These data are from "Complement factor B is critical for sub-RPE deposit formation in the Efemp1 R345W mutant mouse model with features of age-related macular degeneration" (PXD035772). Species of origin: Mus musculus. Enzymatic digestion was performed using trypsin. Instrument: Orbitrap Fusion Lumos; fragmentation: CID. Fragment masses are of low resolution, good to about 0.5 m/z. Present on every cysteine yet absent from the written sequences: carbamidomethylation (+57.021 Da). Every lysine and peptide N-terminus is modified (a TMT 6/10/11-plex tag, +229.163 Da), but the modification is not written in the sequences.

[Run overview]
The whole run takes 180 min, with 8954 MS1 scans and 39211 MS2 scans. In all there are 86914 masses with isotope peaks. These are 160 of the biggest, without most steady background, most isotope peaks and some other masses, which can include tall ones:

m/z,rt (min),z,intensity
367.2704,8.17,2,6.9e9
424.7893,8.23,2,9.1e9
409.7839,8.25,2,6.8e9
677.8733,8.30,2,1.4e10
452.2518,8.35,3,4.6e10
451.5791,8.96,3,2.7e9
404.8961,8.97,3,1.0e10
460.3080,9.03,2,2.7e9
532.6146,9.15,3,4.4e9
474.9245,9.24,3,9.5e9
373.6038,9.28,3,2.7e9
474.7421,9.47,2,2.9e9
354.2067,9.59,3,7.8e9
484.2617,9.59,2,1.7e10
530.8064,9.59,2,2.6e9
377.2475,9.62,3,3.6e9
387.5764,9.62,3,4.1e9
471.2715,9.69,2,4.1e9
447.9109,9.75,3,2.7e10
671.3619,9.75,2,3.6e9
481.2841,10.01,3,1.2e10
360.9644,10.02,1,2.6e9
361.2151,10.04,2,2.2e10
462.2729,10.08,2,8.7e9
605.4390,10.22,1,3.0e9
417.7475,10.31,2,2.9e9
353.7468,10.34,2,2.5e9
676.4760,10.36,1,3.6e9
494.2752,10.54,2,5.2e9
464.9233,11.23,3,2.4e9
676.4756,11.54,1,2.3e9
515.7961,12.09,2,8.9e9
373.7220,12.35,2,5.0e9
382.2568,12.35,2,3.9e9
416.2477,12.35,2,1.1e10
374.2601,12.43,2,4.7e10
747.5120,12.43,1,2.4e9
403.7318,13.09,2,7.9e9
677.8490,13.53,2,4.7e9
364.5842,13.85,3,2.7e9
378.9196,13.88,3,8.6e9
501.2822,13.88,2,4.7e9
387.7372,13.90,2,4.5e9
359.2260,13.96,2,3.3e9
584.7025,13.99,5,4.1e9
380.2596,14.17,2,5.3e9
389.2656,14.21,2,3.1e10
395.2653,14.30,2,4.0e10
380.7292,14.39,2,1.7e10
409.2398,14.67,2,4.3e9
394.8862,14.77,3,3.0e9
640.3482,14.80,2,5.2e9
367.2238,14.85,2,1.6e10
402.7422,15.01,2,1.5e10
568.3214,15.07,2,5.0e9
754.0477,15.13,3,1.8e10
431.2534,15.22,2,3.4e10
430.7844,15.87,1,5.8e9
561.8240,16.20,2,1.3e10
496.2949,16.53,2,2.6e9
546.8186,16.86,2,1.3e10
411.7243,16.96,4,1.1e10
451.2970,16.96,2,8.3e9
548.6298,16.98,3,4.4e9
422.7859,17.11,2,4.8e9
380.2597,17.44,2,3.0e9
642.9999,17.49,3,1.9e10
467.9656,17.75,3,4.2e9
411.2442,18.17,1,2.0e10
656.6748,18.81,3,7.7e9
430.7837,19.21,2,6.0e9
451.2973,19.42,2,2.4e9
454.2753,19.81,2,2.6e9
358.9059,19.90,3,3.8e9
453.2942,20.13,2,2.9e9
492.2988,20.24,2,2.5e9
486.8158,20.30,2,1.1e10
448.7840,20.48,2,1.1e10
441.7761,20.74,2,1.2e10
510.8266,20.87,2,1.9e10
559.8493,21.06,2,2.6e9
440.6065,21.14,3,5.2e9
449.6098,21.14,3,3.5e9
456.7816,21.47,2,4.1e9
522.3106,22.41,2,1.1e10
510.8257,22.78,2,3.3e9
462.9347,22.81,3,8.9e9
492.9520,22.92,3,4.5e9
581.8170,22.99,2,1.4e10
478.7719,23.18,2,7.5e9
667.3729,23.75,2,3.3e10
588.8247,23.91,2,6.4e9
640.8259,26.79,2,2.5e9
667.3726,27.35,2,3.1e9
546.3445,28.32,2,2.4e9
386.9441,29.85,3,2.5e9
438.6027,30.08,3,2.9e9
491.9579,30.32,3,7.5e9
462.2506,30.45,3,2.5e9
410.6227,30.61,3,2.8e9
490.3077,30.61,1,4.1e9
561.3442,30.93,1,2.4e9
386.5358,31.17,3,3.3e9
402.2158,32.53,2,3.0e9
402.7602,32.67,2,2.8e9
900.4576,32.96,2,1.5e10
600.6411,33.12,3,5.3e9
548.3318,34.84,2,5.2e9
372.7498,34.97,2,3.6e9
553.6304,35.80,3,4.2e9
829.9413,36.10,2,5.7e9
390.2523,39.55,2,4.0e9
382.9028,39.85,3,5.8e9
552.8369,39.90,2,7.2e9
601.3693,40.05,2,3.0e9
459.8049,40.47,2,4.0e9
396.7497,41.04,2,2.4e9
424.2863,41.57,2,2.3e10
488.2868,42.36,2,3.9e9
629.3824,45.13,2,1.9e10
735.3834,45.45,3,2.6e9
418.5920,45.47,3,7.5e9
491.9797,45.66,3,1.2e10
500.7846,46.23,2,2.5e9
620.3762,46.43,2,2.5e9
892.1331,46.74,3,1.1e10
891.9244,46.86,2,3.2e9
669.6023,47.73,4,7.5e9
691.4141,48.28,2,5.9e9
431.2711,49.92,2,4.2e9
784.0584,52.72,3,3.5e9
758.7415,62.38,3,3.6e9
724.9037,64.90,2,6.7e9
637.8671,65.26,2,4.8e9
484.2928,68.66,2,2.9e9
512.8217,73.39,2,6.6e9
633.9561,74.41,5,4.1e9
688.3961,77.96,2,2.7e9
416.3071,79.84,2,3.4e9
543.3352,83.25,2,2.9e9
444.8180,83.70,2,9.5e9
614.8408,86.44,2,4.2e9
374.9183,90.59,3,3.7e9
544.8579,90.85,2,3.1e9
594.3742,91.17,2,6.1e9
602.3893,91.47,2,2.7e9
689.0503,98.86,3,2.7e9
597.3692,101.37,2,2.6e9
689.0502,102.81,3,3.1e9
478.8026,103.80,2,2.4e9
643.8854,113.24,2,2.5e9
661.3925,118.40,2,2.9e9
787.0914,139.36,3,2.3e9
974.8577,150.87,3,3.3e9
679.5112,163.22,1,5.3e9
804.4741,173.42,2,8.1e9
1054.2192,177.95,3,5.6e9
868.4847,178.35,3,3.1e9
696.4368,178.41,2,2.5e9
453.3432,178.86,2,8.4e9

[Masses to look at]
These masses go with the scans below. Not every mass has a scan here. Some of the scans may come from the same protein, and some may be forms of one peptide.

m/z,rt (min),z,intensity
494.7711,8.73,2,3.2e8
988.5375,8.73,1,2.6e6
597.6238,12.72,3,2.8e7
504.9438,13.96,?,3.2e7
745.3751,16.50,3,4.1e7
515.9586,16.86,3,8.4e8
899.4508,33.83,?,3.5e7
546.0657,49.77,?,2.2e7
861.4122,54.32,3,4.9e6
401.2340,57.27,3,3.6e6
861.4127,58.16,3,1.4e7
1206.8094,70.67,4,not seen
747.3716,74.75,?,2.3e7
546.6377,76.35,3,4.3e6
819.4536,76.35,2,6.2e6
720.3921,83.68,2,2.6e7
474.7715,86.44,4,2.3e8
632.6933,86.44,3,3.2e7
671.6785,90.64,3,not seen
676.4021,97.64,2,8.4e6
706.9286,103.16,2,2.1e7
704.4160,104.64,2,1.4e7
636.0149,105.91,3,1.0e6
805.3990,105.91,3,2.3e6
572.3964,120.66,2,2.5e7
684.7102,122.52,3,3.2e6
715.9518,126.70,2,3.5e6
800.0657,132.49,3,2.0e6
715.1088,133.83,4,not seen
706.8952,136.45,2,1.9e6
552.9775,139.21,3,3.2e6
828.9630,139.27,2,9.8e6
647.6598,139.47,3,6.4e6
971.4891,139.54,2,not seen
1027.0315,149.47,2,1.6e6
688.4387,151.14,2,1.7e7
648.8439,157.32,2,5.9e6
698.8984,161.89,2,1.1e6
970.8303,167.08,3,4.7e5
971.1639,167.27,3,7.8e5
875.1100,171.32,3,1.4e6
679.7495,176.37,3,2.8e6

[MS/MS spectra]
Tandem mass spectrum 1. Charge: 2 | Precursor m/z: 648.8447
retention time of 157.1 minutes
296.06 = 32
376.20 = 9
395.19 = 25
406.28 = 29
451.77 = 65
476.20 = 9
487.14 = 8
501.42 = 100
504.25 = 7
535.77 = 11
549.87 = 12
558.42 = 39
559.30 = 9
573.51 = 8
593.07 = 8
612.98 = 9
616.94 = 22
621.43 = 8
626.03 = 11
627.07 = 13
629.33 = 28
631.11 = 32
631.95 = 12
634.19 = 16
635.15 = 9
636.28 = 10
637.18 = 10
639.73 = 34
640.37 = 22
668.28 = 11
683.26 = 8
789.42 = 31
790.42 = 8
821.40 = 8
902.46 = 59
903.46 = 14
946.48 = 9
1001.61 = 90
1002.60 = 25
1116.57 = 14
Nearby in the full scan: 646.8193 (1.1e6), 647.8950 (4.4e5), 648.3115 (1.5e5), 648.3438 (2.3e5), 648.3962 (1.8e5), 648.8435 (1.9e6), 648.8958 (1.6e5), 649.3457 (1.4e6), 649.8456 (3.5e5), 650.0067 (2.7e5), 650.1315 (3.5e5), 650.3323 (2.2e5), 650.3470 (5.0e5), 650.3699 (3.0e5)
Marked peaks:
296.06,y2
395.19,y3
668.28,y5
558.42,b3
629.33,b4
789.42,b5
902.46,b6
1001.61,b7
639.73,prec-H2O^2
559.30,b3 isotope
790.42,b5 isotope
903.46,b6 isotope
1002.60,b7 isotope
Proposed peptide: QSLACIVNY (very high, 99%)
Source protein: Nectin-1 (Nectin1, Q9JKF6)

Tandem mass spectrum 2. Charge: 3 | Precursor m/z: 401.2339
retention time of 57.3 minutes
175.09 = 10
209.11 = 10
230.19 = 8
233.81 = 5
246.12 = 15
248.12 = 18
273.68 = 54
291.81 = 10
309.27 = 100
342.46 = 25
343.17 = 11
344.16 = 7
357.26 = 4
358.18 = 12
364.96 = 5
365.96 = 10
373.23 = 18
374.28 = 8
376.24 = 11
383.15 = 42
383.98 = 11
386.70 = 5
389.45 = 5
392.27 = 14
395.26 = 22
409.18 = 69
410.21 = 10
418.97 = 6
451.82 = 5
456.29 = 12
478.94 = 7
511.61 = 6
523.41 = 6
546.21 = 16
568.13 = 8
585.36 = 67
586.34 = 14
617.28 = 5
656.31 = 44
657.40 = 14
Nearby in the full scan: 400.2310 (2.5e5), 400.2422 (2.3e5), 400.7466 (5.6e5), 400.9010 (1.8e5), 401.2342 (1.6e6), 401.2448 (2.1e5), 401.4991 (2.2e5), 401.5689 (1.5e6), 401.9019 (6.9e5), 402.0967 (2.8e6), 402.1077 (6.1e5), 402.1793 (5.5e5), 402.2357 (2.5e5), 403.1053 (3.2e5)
Marked peaks:
175.09,y1
246.12,y2
409.18,y3
546.21,y4
273.68,y4^2
617.28,y5
309.27,y5^2
343.17,b1
456.29,b2
585.36,b3
656.31,b4
478.94,b6^2
395.26,prec-H2O^3
410.21,y3 isotope
586.34,b3 isotope
657.40,b4 isotope
Proposed peptide: LLEAHYAR (very high, 99%)
Source protein: Retinol-binding protein 3 (Rbp3, P49194)

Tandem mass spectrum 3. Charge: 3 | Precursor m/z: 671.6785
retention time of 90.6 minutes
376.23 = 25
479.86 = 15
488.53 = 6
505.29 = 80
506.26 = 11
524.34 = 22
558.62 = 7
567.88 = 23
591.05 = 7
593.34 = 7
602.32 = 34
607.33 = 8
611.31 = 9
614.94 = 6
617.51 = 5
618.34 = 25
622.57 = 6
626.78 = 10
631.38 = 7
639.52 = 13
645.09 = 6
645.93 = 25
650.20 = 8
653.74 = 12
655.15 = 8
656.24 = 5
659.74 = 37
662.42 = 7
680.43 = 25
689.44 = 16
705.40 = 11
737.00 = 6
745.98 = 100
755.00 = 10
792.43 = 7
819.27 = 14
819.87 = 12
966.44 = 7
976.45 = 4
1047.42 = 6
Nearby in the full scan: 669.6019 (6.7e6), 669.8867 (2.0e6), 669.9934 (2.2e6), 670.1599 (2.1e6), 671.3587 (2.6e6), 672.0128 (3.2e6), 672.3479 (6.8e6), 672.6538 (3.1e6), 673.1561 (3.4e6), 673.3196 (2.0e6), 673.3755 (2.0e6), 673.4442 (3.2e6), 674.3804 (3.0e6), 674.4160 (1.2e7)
Marked peaks:
376.23,y1
505.29,y2
618.34,y3
705.40,y4
792.43,y5
966.44,y7
602.32,b3
976.45,b7
1047.42,b8
524.34,b8^2
567.88,b9^2
611.31,b10^2
655.15,b11^2
755.00,b13^2
479.86,b7-H2O^2
645.93,b11-H2O^2
689.44,b12-H2O^2
745.98,b13-H2O^2
506.26,y2 isotope
Proposed peptide: ENEMATAASSSSLEK (very high, 99%)
Source protein: Actin, alpha skeletal muscle (Acta1, P68134) (or a close relative)

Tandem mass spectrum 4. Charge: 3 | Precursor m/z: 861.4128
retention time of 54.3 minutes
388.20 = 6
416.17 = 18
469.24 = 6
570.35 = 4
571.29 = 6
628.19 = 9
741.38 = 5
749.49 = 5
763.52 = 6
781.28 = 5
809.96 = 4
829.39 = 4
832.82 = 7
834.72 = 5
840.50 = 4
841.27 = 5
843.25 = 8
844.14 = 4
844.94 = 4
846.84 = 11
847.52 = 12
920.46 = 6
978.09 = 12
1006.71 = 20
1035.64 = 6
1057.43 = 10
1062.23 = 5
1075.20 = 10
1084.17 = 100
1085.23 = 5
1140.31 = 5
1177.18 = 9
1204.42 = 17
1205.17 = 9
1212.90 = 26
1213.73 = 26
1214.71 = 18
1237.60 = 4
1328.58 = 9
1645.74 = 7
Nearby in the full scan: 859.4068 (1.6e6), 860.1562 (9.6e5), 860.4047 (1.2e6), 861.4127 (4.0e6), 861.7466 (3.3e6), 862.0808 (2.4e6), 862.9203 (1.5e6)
Marked peaks:
571.29,y5
628.19,y6
1057.43,y10
1328.58,y13
1645.74,y16
1035.64,y21^2
1084.17,y22^2
416.17,b2
570.35,b4
781.28,b7
469.24,b8^2
978.09,b18^2
1006.71,b19^2
1204.42,b23^2
1075.20,y22-H2O^2
920.46,b8-NH3
1237.60,b11-NH3
388.20,a2
Proposed peptide: GEPGPGGRP(ox)GFP(ox)GTP(ox)GMQGPP(ox)GER (low, 45%); else GEPGPGGRP(ox)GFP(ox)GTPGM(ox)QGPP(ox)GER (very low, 20%)
Source protein: Collagen alpha-1(XII) chain (Col12a1, Q60847), if the peptide is right

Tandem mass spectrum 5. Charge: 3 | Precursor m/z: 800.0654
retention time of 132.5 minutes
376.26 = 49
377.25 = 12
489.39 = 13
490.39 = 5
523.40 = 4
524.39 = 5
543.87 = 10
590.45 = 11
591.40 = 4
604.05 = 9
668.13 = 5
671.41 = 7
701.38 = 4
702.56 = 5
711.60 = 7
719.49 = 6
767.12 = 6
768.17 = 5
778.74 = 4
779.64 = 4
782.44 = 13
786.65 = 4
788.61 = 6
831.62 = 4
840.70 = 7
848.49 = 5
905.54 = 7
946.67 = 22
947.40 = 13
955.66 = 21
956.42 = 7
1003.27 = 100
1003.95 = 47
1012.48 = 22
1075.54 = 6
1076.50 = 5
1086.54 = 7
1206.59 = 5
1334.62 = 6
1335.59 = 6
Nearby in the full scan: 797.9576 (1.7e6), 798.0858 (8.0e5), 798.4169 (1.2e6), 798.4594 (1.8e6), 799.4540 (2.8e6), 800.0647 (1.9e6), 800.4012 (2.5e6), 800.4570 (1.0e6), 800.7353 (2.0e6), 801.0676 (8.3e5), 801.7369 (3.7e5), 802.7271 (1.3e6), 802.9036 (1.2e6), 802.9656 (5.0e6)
Marked peaks:
376.26,y1
489.39,y2
590.45,y3
719.49,y4
848.49,y5
947.40,b6
1075.54,b7
1206.59,b8
604.05,b8^2
1334.62,b9
955.66,b14^2
701.38,y4-H2O
946.67,b14-H2O^2
1003.27,b15-H2O^2
377.25,y1 isotope
490.39,y2 isotope
591.40,y3 isotope
1335.59,b9 isotope
Proposed peptide: IVDTCEQMQSEEETIK (very high, 99%)
Source protein: Cone cGMP-specific 3',5'-cyclic phosphodiesterase subunit alpha' (Pde6c, Q91ZQ1)

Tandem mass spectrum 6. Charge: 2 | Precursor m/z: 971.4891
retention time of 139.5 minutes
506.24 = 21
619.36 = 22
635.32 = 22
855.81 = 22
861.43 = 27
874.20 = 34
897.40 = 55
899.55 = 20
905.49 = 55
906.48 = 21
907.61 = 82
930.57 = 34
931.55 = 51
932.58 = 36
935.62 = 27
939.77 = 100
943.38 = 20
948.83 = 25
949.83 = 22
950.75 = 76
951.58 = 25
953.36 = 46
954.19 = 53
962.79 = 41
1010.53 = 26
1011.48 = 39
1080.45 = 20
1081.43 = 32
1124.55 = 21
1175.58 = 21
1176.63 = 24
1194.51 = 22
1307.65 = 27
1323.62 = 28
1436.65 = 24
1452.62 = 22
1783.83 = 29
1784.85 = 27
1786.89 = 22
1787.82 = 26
Marked peaks:
619.36,y3
861.43,y5
1176.63,y8
1307.65,y9
1436.65,y10
506.24,b2
635.32,b3
1081.43,b7
1194.51,b8
1323.62,b9
1452.62,b10
962.79,prec-H2O^2
Proposed peptide: FEEMN(deam)AELEENK (low, 60%); else FEEMNAELEENK picked at isotope +1 (very low, 10%)
Source protein: E3 ubiquitin-protein ligase BRE1A (Rnf20, Q5DTM8), if the peptide is right

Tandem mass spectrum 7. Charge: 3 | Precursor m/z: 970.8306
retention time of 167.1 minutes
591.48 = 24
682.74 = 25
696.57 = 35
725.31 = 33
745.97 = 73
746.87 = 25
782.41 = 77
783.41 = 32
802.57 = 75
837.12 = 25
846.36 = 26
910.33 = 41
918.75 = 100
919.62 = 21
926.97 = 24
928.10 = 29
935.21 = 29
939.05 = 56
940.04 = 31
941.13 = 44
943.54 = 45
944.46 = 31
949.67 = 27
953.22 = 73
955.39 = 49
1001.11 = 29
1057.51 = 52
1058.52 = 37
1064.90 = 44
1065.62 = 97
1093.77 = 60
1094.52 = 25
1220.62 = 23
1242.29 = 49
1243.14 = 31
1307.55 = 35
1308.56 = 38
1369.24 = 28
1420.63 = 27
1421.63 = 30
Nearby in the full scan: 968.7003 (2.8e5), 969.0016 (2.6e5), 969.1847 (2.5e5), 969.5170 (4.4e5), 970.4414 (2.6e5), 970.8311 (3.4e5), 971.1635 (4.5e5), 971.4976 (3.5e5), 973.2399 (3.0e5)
Marked peaks:
725.31,y7
782.41,y8
910.33,y9
1057.51,y10
1220.62,y11
1307.55,y12
1420.63,y13
939.05,y17^2
591.48,b10^2
696.57,b12^2
745.97,b13^2
802.57,b14^2
846.36,b15^2
1001.11,b17^2
1064.90,b18^2
1093.77,b19^2
1242.29,b22^2
837.12,b15-H2O^2
783.41,y8 isotope
1058.52,y10 isotope
1421.63,y13 isotope
Proposed peptide: HNPGGPSSAM(ox)PLVLSYFQGPEAGPVR (high, 90%)
Source protein: Retinol-binding protein 3 (Rbp3, P49194)

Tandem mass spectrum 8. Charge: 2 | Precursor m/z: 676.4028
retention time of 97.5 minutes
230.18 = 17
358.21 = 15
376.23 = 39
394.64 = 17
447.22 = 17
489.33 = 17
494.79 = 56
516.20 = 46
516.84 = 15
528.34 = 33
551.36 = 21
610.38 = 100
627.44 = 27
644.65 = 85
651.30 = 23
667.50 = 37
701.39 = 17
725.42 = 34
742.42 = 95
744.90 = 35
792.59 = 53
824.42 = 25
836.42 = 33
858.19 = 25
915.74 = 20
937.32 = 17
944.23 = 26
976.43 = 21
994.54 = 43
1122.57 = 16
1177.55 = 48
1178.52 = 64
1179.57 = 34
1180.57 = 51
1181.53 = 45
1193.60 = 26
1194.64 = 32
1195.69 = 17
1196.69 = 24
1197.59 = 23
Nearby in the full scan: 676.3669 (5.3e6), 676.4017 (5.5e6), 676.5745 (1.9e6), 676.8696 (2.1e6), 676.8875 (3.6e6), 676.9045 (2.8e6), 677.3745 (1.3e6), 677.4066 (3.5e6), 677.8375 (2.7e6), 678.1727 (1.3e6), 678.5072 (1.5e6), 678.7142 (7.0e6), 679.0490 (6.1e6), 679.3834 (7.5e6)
Marked peaks:
376.23,y1
447.22,y2
610.38,y3
725.42,y4
824.42,y5
994.54,y7
358.21,b1
528.34,b3
627.44,b4
742.42,b5
976.43,b7
667.50,prec-H2O^2
Proposed peptide: QGLVDYAK (very high, 99%)
Source protein: Large ribosomal subunit protein uL10m (Mrpl10, Q3TBW2)

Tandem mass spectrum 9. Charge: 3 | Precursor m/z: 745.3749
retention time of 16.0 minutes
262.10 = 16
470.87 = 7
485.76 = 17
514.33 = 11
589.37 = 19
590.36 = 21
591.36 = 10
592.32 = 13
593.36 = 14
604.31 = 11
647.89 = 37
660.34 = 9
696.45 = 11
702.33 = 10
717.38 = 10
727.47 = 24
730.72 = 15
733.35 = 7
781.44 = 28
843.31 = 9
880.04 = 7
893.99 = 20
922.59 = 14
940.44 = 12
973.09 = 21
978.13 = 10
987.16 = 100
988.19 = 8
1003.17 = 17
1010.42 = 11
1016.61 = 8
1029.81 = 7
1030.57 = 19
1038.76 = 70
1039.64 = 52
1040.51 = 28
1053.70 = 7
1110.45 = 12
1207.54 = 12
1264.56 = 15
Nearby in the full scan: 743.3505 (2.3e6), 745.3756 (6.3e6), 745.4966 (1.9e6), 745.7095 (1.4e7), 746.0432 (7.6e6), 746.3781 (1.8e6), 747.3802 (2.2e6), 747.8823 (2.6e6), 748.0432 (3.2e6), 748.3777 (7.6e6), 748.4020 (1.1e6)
Marked peaks:
262.10,y2
843.31,y8
940.44,y9
470.87,y9^2
1110.45,y11
1207.54,y12
604.31,y12^2
1264.56,y13
660.34,b5
717.38,b6
485.76,b8^2
647.89,b12^2
696.45,b13^2
781.44,b15^2
893.99,b17^2
922.59,b18^2
987.16,b19^2
1030.57,b20^2
1010.42,b9-NH3
978.13,b19-H2O^2
514.33,b9^2 or b4-H2O
702.33,y14-NH3^2 or y14-H2O^2
Proposed peptide: GTGSQGPRGPP(ox)GPP(ox)GPQGESR (moderate, 70%)
Source protein: Collagen alpha-1(XII) chain (Col12a1, Q60847), if the peptide is right

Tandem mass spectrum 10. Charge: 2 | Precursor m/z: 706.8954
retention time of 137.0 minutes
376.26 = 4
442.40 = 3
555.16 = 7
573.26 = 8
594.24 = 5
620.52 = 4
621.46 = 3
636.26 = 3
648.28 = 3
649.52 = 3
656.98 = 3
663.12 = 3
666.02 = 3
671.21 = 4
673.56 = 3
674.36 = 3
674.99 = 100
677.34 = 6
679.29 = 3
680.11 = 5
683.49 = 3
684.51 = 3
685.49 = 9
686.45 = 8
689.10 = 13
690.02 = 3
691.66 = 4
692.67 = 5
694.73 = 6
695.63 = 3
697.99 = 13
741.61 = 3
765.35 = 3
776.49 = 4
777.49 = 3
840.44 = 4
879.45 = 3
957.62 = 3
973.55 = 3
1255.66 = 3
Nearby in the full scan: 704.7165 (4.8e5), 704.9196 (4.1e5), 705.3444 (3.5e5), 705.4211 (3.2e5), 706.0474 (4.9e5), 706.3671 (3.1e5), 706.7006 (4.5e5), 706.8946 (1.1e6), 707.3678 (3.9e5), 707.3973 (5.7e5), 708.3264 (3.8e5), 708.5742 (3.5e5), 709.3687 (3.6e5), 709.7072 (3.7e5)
Marked peaks:
376.26,y1
840.44,y5
573.26,b3
555.16,b3-H2O
697.99,prec-H2O^2
Proposed peptide: EVDLFM(ox)GK (high, 90%)
Source protein: Thromboxane-A synthase (Tbxas1, P36423)

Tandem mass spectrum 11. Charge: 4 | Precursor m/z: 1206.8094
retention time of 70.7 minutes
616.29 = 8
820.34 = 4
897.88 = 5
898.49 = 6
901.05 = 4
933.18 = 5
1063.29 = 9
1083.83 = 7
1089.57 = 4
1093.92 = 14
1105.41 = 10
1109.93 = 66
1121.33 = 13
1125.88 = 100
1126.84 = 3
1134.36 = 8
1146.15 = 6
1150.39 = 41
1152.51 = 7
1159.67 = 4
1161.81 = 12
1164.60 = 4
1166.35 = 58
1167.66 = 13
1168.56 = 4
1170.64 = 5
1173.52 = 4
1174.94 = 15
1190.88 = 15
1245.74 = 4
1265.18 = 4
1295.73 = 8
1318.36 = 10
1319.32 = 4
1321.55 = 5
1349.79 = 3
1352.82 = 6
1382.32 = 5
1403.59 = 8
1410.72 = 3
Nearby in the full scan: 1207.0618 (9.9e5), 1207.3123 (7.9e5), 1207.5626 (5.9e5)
Marked peaks: none
Proposed peptide: no confident match

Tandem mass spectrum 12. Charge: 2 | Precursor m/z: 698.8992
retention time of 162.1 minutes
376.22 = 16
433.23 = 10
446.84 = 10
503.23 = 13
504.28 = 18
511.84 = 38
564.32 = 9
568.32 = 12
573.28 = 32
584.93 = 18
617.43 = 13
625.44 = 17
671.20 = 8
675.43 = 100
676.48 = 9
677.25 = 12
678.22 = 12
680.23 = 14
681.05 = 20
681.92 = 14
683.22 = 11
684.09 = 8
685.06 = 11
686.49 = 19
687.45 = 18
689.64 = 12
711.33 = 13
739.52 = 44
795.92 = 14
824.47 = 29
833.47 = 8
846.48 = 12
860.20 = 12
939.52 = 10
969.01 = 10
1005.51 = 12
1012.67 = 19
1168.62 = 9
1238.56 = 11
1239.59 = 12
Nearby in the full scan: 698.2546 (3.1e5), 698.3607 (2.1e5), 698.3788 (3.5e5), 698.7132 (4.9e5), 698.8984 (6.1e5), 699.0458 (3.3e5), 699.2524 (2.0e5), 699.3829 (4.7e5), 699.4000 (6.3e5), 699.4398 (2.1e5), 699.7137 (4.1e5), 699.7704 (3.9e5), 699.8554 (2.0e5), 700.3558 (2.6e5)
Compared with scan 10, the neutral mass is about 15.99 Da lighter. The peaks in common include scan 10's b3 and y1. Shifted by that mass: that scan's y5 to 824.47.
Marked peaks:
376.22,y1
433.23,y2
564.32,y3
711.33,y4
824.47,y5
939.52,y6
573.28,b3
686.49,b4
833.47,b5
Proposed peptide: EVDLFMGK (very high, 99%)
Source protein: Thromboxane-A synthase (Tbxas1, P36423)

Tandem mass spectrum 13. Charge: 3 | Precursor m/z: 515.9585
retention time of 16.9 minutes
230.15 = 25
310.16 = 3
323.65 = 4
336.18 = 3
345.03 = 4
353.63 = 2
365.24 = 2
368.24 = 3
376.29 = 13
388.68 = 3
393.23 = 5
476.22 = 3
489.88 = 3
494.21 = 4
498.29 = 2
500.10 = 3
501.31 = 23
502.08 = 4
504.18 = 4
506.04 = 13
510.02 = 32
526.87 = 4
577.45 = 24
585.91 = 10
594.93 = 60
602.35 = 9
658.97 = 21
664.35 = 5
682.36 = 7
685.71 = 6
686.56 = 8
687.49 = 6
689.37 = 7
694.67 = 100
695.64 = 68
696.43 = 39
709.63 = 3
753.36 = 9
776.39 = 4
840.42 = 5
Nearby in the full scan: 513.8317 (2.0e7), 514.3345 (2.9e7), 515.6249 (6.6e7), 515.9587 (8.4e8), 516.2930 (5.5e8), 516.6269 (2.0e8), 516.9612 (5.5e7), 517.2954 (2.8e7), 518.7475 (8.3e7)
Marked peaks:
376.29,y1
310.16,y3^2
526.87,y8^2
393.23,b1
494.21,b2
682.36,b4
753.36,b5
840.42,b6
585.91,b9^2
602.35,y3-NH3
689.37,y4-NH3
776.39,y5-NH3
664.35,b4-H2O
368.24,b5-H2O^2
365.24,a1
510.02,prec-H2O^3
Proposed peptide: YTTSASSSRK (very high, 99%)
Source protein: Keratin, type II cytoskeletal 6B (Krt6b, Q9Z331) (or a close relative)

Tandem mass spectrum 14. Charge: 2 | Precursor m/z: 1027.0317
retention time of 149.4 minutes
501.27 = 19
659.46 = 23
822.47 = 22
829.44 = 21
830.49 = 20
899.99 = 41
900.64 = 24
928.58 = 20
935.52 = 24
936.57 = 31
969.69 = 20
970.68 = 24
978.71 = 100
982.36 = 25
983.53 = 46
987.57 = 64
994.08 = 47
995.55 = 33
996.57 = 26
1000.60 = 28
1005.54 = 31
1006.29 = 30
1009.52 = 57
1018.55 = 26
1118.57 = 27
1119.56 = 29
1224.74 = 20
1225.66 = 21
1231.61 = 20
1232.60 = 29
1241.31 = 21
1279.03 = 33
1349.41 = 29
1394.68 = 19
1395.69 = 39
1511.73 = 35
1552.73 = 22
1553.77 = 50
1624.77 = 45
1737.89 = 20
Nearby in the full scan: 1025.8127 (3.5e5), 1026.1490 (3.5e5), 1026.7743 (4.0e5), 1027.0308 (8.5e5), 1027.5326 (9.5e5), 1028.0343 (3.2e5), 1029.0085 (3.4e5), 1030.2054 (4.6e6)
Marked peaks:
829.44,y8
1118.57,y10
1231.61,y11
1394.68,y12
1552.73,y14
501.27,b3
659.46,b5
822.47,b6
935.52,b7
1224.74,b9
Proposed peptide: SLAGTYICEATNPIGTR (high, 90%)
Source protein: Nectin-1 (Nectin1, Q9JKF6)

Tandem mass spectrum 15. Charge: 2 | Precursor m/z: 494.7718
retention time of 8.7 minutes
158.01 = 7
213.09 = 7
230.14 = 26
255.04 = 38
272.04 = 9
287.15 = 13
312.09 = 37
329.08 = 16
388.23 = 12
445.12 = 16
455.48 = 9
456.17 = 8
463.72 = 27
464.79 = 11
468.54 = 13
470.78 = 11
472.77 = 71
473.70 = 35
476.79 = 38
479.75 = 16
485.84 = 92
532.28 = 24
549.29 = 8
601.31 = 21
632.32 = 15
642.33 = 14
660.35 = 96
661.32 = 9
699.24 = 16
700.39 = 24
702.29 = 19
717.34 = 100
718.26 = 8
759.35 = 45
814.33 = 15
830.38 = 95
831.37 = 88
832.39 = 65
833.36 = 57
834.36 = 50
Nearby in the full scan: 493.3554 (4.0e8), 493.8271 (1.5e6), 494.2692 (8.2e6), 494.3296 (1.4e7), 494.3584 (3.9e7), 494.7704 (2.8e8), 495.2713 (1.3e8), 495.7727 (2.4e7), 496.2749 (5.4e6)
Marked peaks:
272.04,y2
329.08,y3
601.31,y6
702.29,y7
287.15,b1
388.23,b2
445.12,b3
532.28,b4
660.35,b5
717.34,b6
814.33,b7
158.01,y1-NH3
312.09,y3-NH3
642.33,b5-H2O
699.24,b6-H2O
700.39,b6-NH3
632.32,a5
485.84,prec-H2O^2
661.32,b5 isotope
718.26,b6 isotope
Proposed peptide: GTGSQGPR (very high, 99%)
Source protein: Collagen alpha-1(XII) chain (Col12a1, Q60847)

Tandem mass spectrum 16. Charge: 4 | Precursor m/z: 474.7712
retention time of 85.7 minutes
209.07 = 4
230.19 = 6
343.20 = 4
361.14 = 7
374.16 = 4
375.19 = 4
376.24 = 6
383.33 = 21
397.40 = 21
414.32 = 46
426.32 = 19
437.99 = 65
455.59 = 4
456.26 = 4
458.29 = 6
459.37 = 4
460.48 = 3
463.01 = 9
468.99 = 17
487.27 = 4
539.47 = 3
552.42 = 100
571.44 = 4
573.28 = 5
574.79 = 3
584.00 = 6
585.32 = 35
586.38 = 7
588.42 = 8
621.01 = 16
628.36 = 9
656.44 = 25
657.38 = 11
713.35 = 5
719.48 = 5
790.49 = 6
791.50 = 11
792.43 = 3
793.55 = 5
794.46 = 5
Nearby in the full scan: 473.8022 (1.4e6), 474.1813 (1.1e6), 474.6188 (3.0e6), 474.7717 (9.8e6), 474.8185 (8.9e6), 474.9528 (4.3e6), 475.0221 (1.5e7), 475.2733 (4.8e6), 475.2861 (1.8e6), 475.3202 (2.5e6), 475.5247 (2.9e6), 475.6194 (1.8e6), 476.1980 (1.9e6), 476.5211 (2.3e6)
Relative to scan 2, this peptide measures about 694.38 Da heavier. Recurring here: scan 2's b1, b2 and b3. Shifted by that mass, divided by the ion's charge: that scan's y4^2 to 621.01 (y10^2 here).
Marked peaks:
374.16,y3
487.27,y4
713.35,y6
552.42,y9^2
621.01,y10^2
414.32,y10^3
437.99,y11^3
343.20,b1
456.26,b2
585.32,b3
793.55,b5
397.40,b5^2
426.32,y7-H2O^2
628.36,a4
656.44,b4 or y11^2
586.38,b3 isotope
Proposed peptide: LLEAHYARPEIAQR (very high, 99%)
Source protein: Retinol-binding protein 3 (Rbp3, P49194)

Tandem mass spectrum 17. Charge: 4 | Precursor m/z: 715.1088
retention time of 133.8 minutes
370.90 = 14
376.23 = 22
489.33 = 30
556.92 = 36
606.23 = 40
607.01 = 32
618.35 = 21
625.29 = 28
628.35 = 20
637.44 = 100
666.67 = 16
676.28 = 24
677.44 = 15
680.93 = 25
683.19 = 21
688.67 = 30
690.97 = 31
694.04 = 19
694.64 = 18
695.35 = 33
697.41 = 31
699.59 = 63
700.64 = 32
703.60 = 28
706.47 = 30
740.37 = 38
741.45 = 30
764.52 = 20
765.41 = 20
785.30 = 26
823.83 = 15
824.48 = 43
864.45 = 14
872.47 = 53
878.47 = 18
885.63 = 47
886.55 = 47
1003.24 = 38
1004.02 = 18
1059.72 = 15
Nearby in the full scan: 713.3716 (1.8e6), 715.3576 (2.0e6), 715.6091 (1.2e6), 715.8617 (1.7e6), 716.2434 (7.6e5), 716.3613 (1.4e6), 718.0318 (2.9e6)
Marked peaks:
740.37,y6
370.90,y6^2
637.44,y11^2
823.83,y14^2
666.67,y17^3
489.33,b3
556.92,b9^2
606.23,b10^2
1003.24,b17^2
1059.72,b18^2
625.29,y5-H2O
864.45,y15-H2O^2
Proposed peptide: DSGDGVTHNVPIYEGYALPHAIM(ox)R (moderate, 70%); else DSGDGVTHNVPIYEGYALP(ox)HAIMR (very low, 15%)
Source protein: Actin, alpha skeletal muscle (Acta1, P68134) (or a close relative)

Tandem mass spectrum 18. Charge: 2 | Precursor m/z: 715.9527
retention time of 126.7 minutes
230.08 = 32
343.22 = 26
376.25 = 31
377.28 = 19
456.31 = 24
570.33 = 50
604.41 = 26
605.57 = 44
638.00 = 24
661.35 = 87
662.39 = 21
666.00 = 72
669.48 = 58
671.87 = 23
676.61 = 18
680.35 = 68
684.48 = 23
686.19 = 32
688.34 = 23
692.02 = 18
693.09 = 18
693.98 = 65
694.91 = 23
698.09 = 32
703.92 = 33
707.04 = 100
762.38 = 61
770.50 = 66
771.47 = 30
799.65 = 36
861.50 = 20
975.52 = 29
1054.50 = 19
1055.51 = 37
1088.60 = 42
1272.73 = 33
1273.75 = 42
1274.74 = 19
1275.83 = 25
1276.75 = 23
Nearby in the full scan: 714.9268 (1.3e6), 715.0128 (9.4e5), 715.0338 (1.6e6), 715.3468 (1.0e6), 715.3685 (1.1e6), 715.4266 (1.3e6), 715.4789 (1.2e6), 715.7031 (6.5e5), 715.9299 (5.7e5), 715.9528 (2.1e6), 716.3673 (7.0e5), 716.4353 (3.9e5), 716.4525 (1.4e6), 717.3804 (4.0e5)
Marked peaks:
376.25,y1
661.35,y4
762.38,y5
861.50,y6
975.52,y7
1088.60,y8
343.22,b1
456.31,b2
570.33,b3
669.48,b4
770.50,b5
1055.51,b8
707.04,prec-H2O^2
662.39,y4 isotope
771.47,b5 isotope
Proposed peptide: LLNVTPTSK (very high, 99%)
Source protein: Cone cGMP-specific 3',5'-cyclic phosphodiesterase subunit alpha' (Pde6c, Q91ZQ1)

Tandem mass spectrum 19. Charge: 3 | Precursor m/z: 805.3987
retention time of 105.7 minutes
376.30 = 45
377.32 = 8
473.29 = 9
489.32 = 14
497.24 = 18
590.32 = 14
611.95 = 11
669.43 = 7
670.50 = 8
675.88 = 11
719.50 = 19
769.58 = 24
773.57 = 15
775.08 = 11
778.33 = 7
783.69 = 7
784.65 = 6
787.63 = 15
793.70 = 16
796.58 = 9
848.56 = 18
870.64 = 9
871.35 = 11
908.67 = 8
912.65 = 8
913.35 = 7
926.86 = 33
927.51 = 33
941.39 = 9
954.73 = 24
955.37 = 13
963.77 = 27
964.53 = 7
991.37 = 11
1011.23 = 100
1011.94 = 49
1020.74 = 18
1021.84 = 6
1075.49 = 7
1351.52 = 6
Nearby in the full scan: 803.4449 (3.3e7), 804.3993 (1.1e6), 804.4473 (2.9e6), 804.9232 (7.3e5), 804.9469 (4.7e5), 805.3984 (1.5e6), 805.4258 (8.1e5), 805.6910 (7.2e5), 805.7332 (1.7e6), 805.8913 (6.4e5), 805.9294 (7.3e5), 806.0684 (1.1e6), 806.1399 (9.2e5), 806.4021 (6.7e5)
Relative to scan 5, the neutral mass is about 16.00 Da heavier. Shared peaks include that scan's b7, y1, y3, y4 and y5. Shifted by that mass, divided by the ion's charge: that scan's b8^2 to 611.95, b14^2 to 963.77.
Marked peaks:
376.30,y1
590.32,y3
719.50,y4
848.56,y5
670.50,y9^2
1075.49,b7
611.95,b8^2
675.88,b9^2
783.69,b11^2
913.35,b13^2
963.77,b14^2
775.08,b11-H2O^2
954.73,b14-H2O^2
1011.23,b15-H2O^2
489.32,y2 or y6^2
377.32,y1 isotope
Proposed peptide: IVDTCEQM(ox)QSEEETIK (high, 90%)
Source protein: Cone cGMP-specific 3',5'-cyclic phosphodiesterase subunit alpha' (Pde6c, Q91ZQ1)

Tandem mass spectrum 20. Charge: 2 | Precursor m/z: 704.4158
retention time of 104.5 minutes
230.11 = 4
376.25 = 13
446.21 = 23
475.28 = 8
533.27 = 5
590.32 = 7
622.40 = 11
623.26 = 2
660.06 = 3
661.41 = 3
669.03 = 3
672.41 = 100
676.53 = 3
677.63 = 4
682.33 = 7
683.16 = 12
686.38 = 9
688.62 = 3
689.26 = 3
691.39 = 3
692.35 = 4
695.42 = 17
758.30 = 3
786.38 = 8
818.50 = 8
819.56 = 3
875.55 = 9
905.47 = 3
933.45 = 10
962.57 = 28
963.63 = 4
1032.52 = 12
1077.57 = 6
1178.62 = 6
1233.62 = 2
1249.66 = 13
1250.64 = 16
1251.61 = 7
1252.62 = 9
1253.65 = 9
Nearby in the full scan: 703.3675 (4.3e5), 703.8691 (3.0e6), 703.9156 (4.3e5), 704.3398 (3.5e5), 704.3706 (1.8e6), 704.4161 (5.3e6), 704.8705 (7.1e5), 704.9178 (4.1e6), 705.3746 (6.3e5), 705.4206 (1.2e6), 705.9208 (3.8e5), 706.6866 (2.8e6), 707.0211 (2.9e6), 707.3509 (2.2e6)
Marked peaks:
376.25,y1
475.28,y2
622.40,y3
818.50,y5
875.55,y6
962.57,y7
1077.57,y8
446.21,b2
533.27,b3
590.32,b4
786.38,b6
933.45,b7
1032.52,b8
758.30,a6
905.47,a7
695.42,prec-H2O^2
623.26,y3 isotope
819.56,y5 isotope
963.63,y7 isotope
Proposed peptide: TDSGPVFVK (very high, 99%)
Source protein: Fructosamine-3-kinase (Fn3k, Q9ER35)

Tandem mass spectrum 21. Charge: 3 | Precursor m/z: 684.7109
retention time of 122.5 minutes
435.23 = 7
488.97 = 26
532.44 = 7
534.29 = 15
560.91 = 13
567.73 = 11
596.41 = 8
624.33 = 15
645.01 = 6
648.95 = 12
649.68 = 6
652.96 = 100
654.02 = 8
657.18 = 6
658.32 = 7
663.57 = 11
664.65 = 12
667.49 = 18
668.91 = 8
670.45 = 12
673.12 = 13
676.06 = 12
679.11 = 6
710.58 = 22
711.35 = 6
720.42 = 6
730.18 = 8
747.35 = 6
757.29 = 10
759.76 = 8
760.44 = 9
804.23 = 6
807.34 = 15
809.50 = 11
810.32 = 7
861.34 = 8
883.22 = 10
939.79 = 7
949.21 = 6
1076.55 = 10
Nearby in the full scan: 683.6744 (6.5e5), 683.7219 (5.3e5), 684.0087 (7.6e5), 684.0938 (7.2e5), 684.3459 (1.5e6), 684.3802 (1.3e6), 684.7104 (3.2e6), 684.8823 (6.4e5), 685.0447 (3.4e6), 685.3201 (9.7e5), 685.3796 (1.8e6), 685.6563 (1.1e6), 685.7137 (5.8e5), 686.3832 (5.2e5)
Marked peaks:
435.23,y3
534.29,y4
747.35,y6
861.34,y7
1076.55,y10
652.96,y12^2
488.97,b6^2
532.44,b7^2
560.91,b8^2
596.41,b9^2
710.58,b11^2
759.76,b12^2
809.50,b13^2
883.22,b14^2
939.79,b15^2
720.42,a4
Proposed peptide: RFQSVESGANNVVFIR (very high, 99%)
Source protein: THUMP domain-containing protein 1 (Thumpd1, Q99J36)

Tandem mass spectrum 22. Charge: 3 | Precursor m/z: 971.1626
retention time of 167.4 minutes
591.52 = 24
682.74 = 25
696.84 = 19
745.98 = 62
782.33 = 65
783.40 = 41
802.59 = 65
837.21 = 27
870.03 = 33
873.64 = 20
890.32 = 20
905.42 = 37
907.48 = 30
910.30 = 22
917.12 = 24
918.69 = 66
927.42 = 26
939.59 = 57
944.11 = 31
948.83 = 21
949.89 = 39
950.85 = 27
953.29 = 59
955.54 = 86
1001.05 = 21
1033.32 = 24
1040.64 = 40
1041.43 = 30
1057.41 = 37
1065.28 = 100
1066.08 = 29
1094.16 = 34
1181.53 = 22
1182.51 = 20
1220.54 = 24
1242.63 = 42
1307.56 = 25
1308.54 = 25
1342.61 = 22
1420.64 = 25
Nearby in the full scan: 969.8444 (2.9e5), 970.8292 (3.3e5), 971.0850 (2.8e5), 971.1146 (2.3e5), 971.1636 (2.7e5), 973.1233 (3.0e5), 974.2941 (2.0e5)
Marked peaks:
782.33,y8
910.30,y9
1057.41,y10
1220.54,y11
1307.56,y12
1420.64,y13
1181.53,b10
591.52,b10^2
745.98,b13^2
802.59,b14^2
927.42,b16^2
1001.05,b17^2
1065.28,b18^2
783.40,y8 isotope
1182.51,b10 isotope
1308.54,y12 isotope
Proposed peptide: HNPGGPSSAM(ox)PLVLSYFQGPEAGPVR picked at isotope +1 (moderate, 75%)
Source protein: Retinol-binding protein 3 (Rbp3, P49194), if the peptide is right

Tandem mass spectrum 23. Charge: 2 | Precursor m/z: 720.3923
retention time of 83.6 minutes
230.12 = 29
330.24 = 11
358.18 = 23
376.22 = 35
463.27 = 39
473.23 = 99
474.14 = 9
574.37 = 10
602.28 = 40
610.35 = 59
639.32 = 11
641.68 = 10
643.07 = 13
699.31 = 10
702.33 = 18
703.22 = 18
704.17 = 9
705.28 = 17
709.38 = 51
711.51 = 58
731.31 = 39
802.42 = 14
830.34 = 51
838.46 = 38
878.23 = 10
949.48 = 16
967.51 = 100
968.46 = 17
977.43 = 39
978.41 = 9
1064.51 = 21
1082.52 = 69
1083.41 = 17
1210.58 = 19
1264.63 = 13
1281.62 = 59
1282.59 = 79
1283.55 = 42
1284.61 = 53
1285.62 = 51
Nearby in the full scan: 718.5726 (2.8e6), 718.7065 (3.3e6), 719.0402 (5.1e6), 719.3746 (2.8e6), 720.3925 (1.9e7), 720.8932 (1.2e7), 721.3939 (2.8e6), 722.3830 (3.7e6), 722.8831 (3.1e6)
Marked peaks:
376.22,y1
463.27,y2
610.35,y3
709.38,y4
838.46,y5
967.51,y6
1082.52,y7
358.18,b1
473.23,b2
602.28,b3
731.31,b4
830.34,b5
977.43,b6
1064.51,b7
330.24,a1
574.37,a3
802.42,a5
949.48,y6-H2O or a6
711.51,prec-H2O^2
474.14,b2 isotope
968.46,y6 isotope
978.41,b6 isotope
1083.41,y7 isotope
Proposed peptide: QDEEVFSK (very high, 99%)
Source protein: Cone cGMP-specific 3',5'-cyclic phosphodiesterase subunit alpha' (Pde6c, Q91ZQ1)

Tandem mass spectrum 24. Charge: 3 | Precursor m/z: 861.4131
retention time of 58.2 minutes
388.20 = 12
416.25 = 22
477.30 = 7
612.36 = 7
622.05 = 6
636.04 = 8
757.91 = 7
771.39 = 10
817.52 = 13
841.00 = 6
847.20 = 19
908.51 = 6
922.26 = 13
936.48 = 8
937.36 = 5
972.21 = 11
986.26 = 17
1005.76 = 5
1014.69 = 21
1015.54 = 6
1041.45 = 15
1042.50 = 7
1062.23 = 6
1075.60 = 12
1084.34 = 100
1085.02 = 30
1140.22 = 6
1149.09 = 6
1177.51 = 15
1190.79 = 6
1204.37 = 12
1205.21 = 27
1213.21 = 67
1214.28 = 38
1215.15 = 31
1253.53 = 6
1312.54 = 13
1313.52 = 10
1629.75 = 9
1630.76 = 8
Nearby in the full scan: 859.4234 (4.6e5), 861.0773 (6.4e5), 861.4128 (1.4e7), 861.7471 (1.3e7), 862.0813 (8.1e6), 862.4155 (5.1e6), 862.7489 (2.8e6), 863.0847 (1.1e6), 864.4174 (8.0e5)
Marked peaks:
612.36,y6
1041.45,y10
1312.54,y13
1629.75,y16
1084.34,y22^2
416.25,b2
477.30,b8^2
636.04,b11^2
771.39,b14^2
986.26,b18^2
1014.69,b19^2
1204.37,b23^2
936.48,b8-NH3
1253.53,b11-NH3
388.20,a2
922.26,y18^2 or b17^2
937.36,b8-NH3 isotope
1042.50,y10 isotope
1313.52,y13 isotope
1630.76,y16 isotope
Proposed peptide: GEP(ox)GPGGRP(ox)GFP(ox)GTP(ox)GMQGPPGER (very low, 15%); else GEPGP(ox)GGRP(ox)GFP(ox)GTP(ox)GMQGPPGER (very low, 15%)
Source protein: Collagen alpha-1(XII) chain (Col12a1, Q60847), if the peptide is right

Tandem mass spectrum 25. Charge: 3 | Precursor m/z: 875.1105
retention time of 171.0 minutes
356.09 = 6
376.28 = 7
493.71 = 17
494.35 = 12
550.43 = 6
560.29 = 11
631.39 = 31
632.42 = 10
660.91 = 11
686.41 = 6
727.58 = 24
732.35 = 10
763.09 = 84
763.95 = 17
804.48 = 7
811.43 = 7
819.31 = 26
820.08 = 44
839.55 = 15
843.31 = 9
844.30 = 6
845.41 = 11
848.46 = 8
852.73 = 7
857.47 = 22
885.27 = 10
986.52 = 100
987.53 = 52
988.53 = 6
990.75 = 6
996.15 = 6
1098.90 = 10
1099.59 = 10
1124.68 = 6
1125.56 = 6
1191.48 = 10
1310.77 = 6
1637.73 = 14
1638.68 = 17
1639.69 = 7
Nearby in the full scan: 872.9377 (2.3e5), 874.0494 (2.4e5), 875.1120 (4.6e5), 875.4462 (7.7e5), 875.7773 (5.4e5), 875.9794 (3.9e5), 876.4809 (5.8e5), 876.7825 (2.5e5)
Marked peaks:
376.28,y1
631.39,y4
986.52,y7
493.71,y7^2
1099.59,y8
550.43,y8^2
996.15,y17^2
732.35,b5
845.41,b6
727.58,b12^2
763.09,b13^2
1637.73,b14
819.31,b14^2
1124.68,b20^2
660.91,b11-H2O^2
632.42,y4 isotope
987.53,y7 isotope
Proposed peptide: NGMTVLM(ox)MGSADALPEEPSAK (low, 45%); else NGMTVLMM(ox)GSADALPEEPSAK (low, 40%)
Source protein: Ubiquitin carboxyl-terminal hydrolase 14 (Usp14, Q9JMA1)

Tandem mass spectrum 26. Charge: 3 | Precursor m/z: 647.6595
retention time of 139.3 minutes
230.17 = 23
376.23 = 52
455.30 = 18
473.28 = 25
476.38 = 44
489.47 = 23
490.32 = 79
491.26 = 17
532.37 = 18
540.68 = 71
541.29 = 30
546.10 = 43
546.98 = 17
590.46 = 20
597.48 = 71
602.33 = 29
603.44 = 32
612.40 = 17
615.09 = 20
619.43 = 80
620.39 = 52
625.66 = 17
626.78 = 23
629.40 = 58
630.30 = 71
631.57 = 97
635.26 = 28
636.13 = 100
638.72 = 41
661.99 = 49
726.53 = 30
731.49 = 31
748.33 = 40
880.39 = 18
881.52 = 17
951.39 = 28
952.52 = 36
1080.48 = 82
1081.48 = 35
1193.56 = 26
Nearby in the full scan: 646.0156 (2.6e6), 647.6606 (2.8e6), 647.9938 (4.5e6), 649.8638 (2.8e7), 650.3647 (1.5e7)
Marked peaks:
376.23,y1
490.32,y2
619.43,y3
748.33,y4
635.26,b3
880.39,b5
951.39,b6
476.38,b6^2
1080.48,b7
540.68,b7^2
1193.56,b8
597.48,b8^2
661.99,b9^2
726.53,b10^2
473.28,y2-NH3
602.33,y3-NH3
491.26,y2 isotope
1081.48,b7 isotope
Proposed peptide: FEEMNAELEENK (very high, 99%)
Source protein: E3 ubiquitin-protein ligase BRE1A (Rnf20, Q5DTM8)

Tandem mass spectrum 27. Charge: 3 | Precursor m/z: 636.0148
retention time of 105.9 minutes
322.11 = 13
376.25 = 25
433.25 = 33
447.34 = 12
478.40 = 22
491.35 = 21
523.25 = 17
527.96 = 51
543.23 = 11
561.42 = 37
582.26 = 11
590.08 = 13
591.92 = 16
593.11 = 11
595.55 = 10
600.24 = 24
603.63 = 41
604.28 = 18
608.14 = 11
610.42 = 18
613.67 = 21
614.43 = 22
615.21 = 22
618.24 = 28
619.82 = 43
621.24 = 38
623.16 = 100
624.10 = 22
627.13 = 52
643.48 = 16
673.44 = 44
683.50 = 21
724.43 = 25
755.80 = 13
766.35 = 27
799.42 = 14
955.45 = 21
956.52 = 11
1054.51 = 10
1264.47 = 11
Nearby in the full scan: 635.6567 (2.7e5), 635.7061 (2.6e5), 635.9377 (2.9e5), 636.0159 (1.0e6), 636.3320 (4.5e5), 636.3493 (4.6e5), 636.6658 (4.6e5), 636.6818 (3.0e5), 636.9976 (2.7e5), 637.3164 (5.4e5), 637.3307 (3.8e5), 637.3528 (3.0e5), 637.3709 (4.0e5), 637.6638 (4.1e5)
Marked peaks:
376.25,y1
433.25,y2
561.42,y3
724.43,y4
955.45,b6
478.40,b6^2
1054.51,b7
527.96,b7^2
591.92,b8^2
673.44,b9^2
543.23,y3-H2O
956.52,b6 isotope
Proposed peptide: EQPELEVQYQGK (high, 90%)
Source protein: Follistatin (Fst, P47931)

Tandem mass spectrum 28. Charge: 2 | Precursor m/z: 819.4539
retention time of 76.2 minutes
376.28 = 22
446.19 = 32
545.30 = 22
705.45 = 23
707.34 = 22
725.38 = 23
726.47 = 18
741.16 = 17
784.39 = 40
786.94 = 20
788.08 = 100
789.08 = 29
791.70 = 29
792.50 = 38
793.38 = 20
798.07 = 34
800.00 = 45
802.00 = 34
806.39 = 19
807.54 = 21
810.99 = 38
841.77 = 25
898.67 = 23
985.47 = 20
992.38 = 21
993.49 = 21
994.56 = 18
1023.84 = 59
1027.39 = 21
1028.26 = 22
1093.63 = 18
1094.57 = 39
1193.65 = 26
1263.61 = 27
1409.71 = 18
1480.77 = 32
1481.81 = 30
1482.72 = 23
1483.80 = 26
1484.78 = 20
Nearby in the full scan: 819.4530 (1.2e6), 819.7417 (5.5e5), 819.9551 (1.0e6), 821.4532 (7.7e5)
Marked peaks:
376.28,y1
705.45,y4
806.39,y5
992.38,y7
1093.63,y8
446.19,b2
545.30,b3
Proposed peptide: SEVTGETSLEK (very high, 99%)
Source protein: Interferon-activable protein 211 (Ifi211, P0DOV1) (or a close relative)

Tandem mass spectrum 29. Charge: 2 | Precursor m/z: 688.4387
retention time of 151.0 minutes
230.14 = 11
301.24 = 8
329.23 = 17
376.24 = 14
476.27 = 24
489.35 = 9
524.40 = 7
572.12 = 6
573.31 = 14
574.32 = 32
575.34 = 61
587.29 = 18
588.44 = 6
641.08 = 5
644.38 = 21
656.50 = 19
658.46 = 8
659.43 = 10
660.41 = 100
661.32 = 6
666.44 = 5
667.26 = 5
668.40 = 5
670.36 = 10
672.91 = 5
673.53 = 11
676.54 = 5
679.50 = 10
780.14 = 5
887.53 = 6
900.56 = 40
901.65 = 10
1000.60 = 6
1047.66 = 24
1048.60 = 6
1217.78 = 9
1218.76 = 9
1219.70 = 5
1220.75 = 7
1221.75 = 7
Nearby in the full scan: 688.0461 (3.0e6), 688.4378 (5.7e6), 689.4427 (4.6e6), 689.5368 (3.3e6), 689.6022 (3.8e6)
Marked peaks:
376.24,y1
489.35,y2
588.44,y3
900.56,y6
1047.66,y7
524.40,y7^2
329.23,b1
476.27,b2
573.31,b3
660.41,b4
887.53,b6
1000.60,b7
301.24,a1
679.50,prec-H2O^2
661.32,b4 isotope
901.65,y6 isotope
1048.60,y7 isotope
Proposed peptide: VFPSQVLK (very high, 99%)
Source protein: Large ribosomal subunit protein uL10m (Mrpl10, Q3TBW2)

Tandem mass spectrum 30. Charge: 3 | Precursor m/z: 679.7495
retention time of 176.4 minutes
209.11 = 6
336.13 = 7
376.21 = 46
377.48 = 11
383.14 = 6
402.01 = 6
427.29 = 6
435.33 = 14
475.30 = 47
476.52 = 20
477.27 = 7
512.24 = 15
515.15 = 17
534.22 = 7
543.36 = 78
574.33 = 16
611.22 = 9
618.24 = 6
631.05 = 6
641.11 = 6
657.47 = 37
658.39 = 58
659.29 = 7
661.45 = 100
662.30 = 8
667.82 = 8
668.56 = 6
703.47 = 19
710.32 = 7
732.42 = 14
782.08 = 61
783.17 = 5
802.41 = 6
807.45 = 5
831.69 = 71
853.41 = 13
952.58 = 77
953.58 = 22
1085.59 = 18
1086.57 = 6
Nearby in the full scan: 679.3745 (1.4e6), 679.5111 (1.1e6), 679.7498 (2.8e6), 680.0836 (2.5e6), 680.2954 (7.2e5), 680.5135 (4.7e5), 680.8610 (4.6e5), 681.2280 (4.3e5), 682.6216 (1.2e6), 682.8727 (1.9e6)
Marked peaks:
376.21,y1
475.30,y2
574.33,y3
703.47,y4
802.41,y5
1085.59,y8
543.36,y8^2
657.47,b5
853.41,b7
427.29,b7^2
952.58,b8
477.27,b8^2
618.24,b11^2
667.82,b12^2
732.42,b13^2
782.08,b14^2
831.69,b15^2
534.22,y8-H2O^2
953.58,b8 isotope
1086.57,y8 isotope
Proposed peptide: TAGVVPVVPGEVEVVK (very high, 99%)
Source protein: Mitogen-activated protein kinase 3 (Mapk3, Q63844)

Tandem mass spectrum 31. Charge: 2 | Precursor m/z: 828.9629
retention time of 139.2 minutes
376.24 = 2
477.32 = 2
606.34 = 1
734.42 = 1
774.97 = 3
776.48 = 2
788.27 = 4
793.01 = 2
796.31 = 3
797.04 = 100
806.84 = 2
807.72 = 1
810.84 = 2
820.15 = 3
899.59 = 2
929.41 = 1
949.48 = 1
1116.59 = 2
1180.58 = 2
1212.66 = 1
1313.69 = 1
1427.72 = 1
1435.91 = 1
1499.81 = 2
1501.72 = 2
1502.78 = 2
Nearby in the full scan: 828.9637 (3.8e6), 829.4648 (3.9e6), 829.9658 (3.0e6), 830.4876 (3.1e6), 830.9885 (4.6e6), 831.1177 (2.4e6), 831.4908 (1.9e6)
Marked peaks:
376.24,y1
477.32,y2
606.34,b3
734.42,b4
1180.58,b7
820.15,prec-H2O^2
Proposed peptide: TFQQM(ox)WITK (high, 90%)
Source protein: Actin, alpha skeletal muscle (Acta1, P68134)

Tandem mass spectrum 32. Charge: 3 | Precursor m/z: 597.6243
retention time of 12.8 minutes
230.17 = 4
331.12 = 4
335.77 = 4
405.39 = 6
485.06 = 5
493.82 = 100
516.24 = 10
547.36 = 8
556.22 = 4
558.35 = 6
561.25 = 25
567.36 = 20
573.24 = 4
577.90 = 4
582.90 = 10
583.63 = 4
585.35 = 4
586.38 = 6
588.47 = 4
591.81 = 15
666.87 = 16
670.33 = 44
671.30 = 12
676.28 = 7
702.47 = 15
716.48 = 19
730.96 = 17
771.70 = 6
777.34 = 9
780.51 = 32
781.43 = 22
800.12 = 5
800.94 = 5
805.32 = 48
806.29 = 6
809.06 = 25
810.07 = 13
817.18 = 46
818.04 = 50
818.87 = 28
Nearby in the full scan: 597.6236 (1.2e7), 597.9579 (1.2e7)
Marked peaks:
230.17,y4^2
573.24,y5
670.33,y6
335.77,y6^2
493.82,y8^2
558.35,y9^2
702.47,y11^2
730.96,y12^2
331.12,b1
516.24,b3
676.28,b4
805.32,b5
561.25,b7^2
666.87,b9^2
716.48,b10^2
780.51,b11^2
809.06,b12^2
556.22,y5-NH3
777.34,a5
591.81,prec-H2O^3
671.30,y6 isotope
806.29,b5 isotope
Proposed peptide: TGQCECRPNVQGR (very high, 99%)
Source protein: Laminin subunit alpha-2 (Lama2, Q60675)

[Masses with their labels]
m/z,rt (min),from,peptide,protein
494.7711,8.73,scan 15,GTGSQGPR,Col12a1
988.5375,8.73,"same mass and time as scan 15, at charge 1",GTGSQGPR,Col12a1
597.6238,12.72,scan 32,TGQCECRPNVQGR,Lama2
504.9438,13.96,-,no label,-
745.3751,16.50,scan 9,GTGSQGPRGPP(ox)GPP(ox)GPQGESR (uncertain),"Col12a1, if the peptide is right"
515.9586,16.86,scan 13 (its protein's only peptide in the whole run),YTTSASSSRK,Krt6b (or a close relative) (rests on one peptide)
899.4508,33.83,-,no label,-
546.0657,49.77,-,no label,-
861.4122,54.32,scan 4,GEPGPGGRP(ox)GFP(ox)GTP(ox)GMQGPP(ox)GER (only a guess),"Col12a1, if the peptide is right"
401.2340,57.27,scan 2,LLEAHYAR,Rbp3
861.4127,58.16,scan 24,GEP(ox)GPGGRP(ox)GFP(ox)GTP(ox)GMQGPPGER (only a guess),"Col12a1, if the peptide is right"
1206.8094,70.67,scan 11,no label,-
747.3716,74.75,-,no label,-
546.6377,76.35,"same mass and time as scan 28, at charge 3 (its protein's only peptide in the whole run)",SEVTGETSLEK,Ifi211 (or a close relative) (rests on one peptide)
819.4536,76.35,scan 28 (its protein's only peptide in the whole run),SEVTGETSLEK,Ifi211 (or a close relative) (rests on one peptide)
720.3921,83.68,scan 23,QDEEVFSK,Pde6c
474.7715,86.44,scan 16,LLEAHYARPEIAQR,Rbp3
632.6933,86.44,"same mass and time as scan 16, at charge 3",LLEAHYARPEIAQR,Rbp3
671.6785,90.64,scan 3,ENEMATAASSSSLEK,Acta1 (or a close relative)
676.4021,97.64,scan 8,QGLVDYAK,Mrpl10
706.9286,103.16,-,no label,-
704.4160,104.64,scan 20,TDSGPVFVK,Fn3k
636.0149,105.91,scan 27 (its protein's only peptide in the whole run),EQPELEVQYQGK,Fst (rests on one peptide)
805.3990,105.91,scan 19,IVDTCEQM(ox)QSEEETIK,Pde6c
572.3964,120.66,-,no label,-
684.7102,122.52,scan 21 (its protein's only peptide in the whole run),RFQSVESGANNVVFIR,Thumpd1 (rests on one peptide)
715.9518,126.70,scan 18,LLNVTPTSK,Pde6c
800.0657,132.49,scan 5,IVDTCEQMQSEEETIK,Pde6c
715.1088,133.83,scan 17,DSGDGVTHNVPIYEGYALPHAIM(ox)R (site uncertain),Acta1 (or a close relative)
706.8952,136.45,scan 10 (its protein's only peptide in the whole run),EVDLFM(ox)GK,Tbxas1 (rests on one peptide)
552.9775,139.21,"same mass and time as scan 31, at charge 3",TFQQM(ox)WITK,Acta1
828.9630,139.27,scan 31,TFQQM(ox)WITK,Acta1
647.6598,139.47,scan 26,FEEMNAELEENK,Rnf20
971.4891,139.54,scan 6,FEEMN(deam)AELEENK (uncertain),"Rnf20, if the peptide is right"
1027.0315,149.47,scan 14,SLAGTYICEATNPIGTR,Nectin1
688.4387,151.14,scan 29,VFPSQVLK,Mrpl10
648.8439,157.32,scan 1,QSLACIVNY,Nectin1
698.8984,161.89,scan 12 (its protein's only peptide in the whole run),EVDLFMGK,Tbxas1 (rests on one peptide)
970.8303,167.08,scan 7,HNPGGPSSAM(ox)PLVLSYFQGPEAGPVR,Rbp3
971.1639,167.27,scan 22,HNPGGPSSAM(ox)PLVLSYFQGPEAGPVR picked at isotope +1 (uncertain),"Rbp3, if the peptide is right"
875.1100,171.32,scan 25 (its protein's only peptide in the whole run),NGMTVLM(ox)MGSADALPEEPSAK (site uncertain),Usp14 (rests on one peptide)
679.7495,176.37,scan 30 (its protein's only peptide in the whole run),TAGVVPVVPGEVEVVK,Mapk3 (rests on one peptide)

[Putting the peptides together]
- Scans 1 and 14: 2 peptides of Nectin-1 (Nectin1, Q9JKF6). These scans cover residues 222-230 and 309-325 of its 515 residues.
- Scans 2, 7 and 16: 3 peptides of Retinol-binding protein 3 (Rbp3, P49194). These scans cover residues 478-503 and 644-657 of its 1234 residues. Scan 22 may belong here too.
- Scans 3, 17 and 31: 3 peptides of Actin, alpha skeletal muscle (Acta1, P68134). These scans cover residues 156-179, 226-240 and 353-361 of its 377 residues. 2 of the peptides could also come from a close relative.
- Scans 5, 18, 19 and 23: 3 peptides of Cone cGMP-specific 3',5'-cyclic phosphodiesterase subunit alpha' (Pde6c, Q91ZQ1). These scans cover residues 114-122, 208-215 and 687-702 of its 861 residues.
- Scans 8 and 29: 2 peptides of Large ribosomal subunit protein uL10m (Mrpl10, Q3TBW2). These scans cover residues 125-132 and 189-196 of its 262 residues.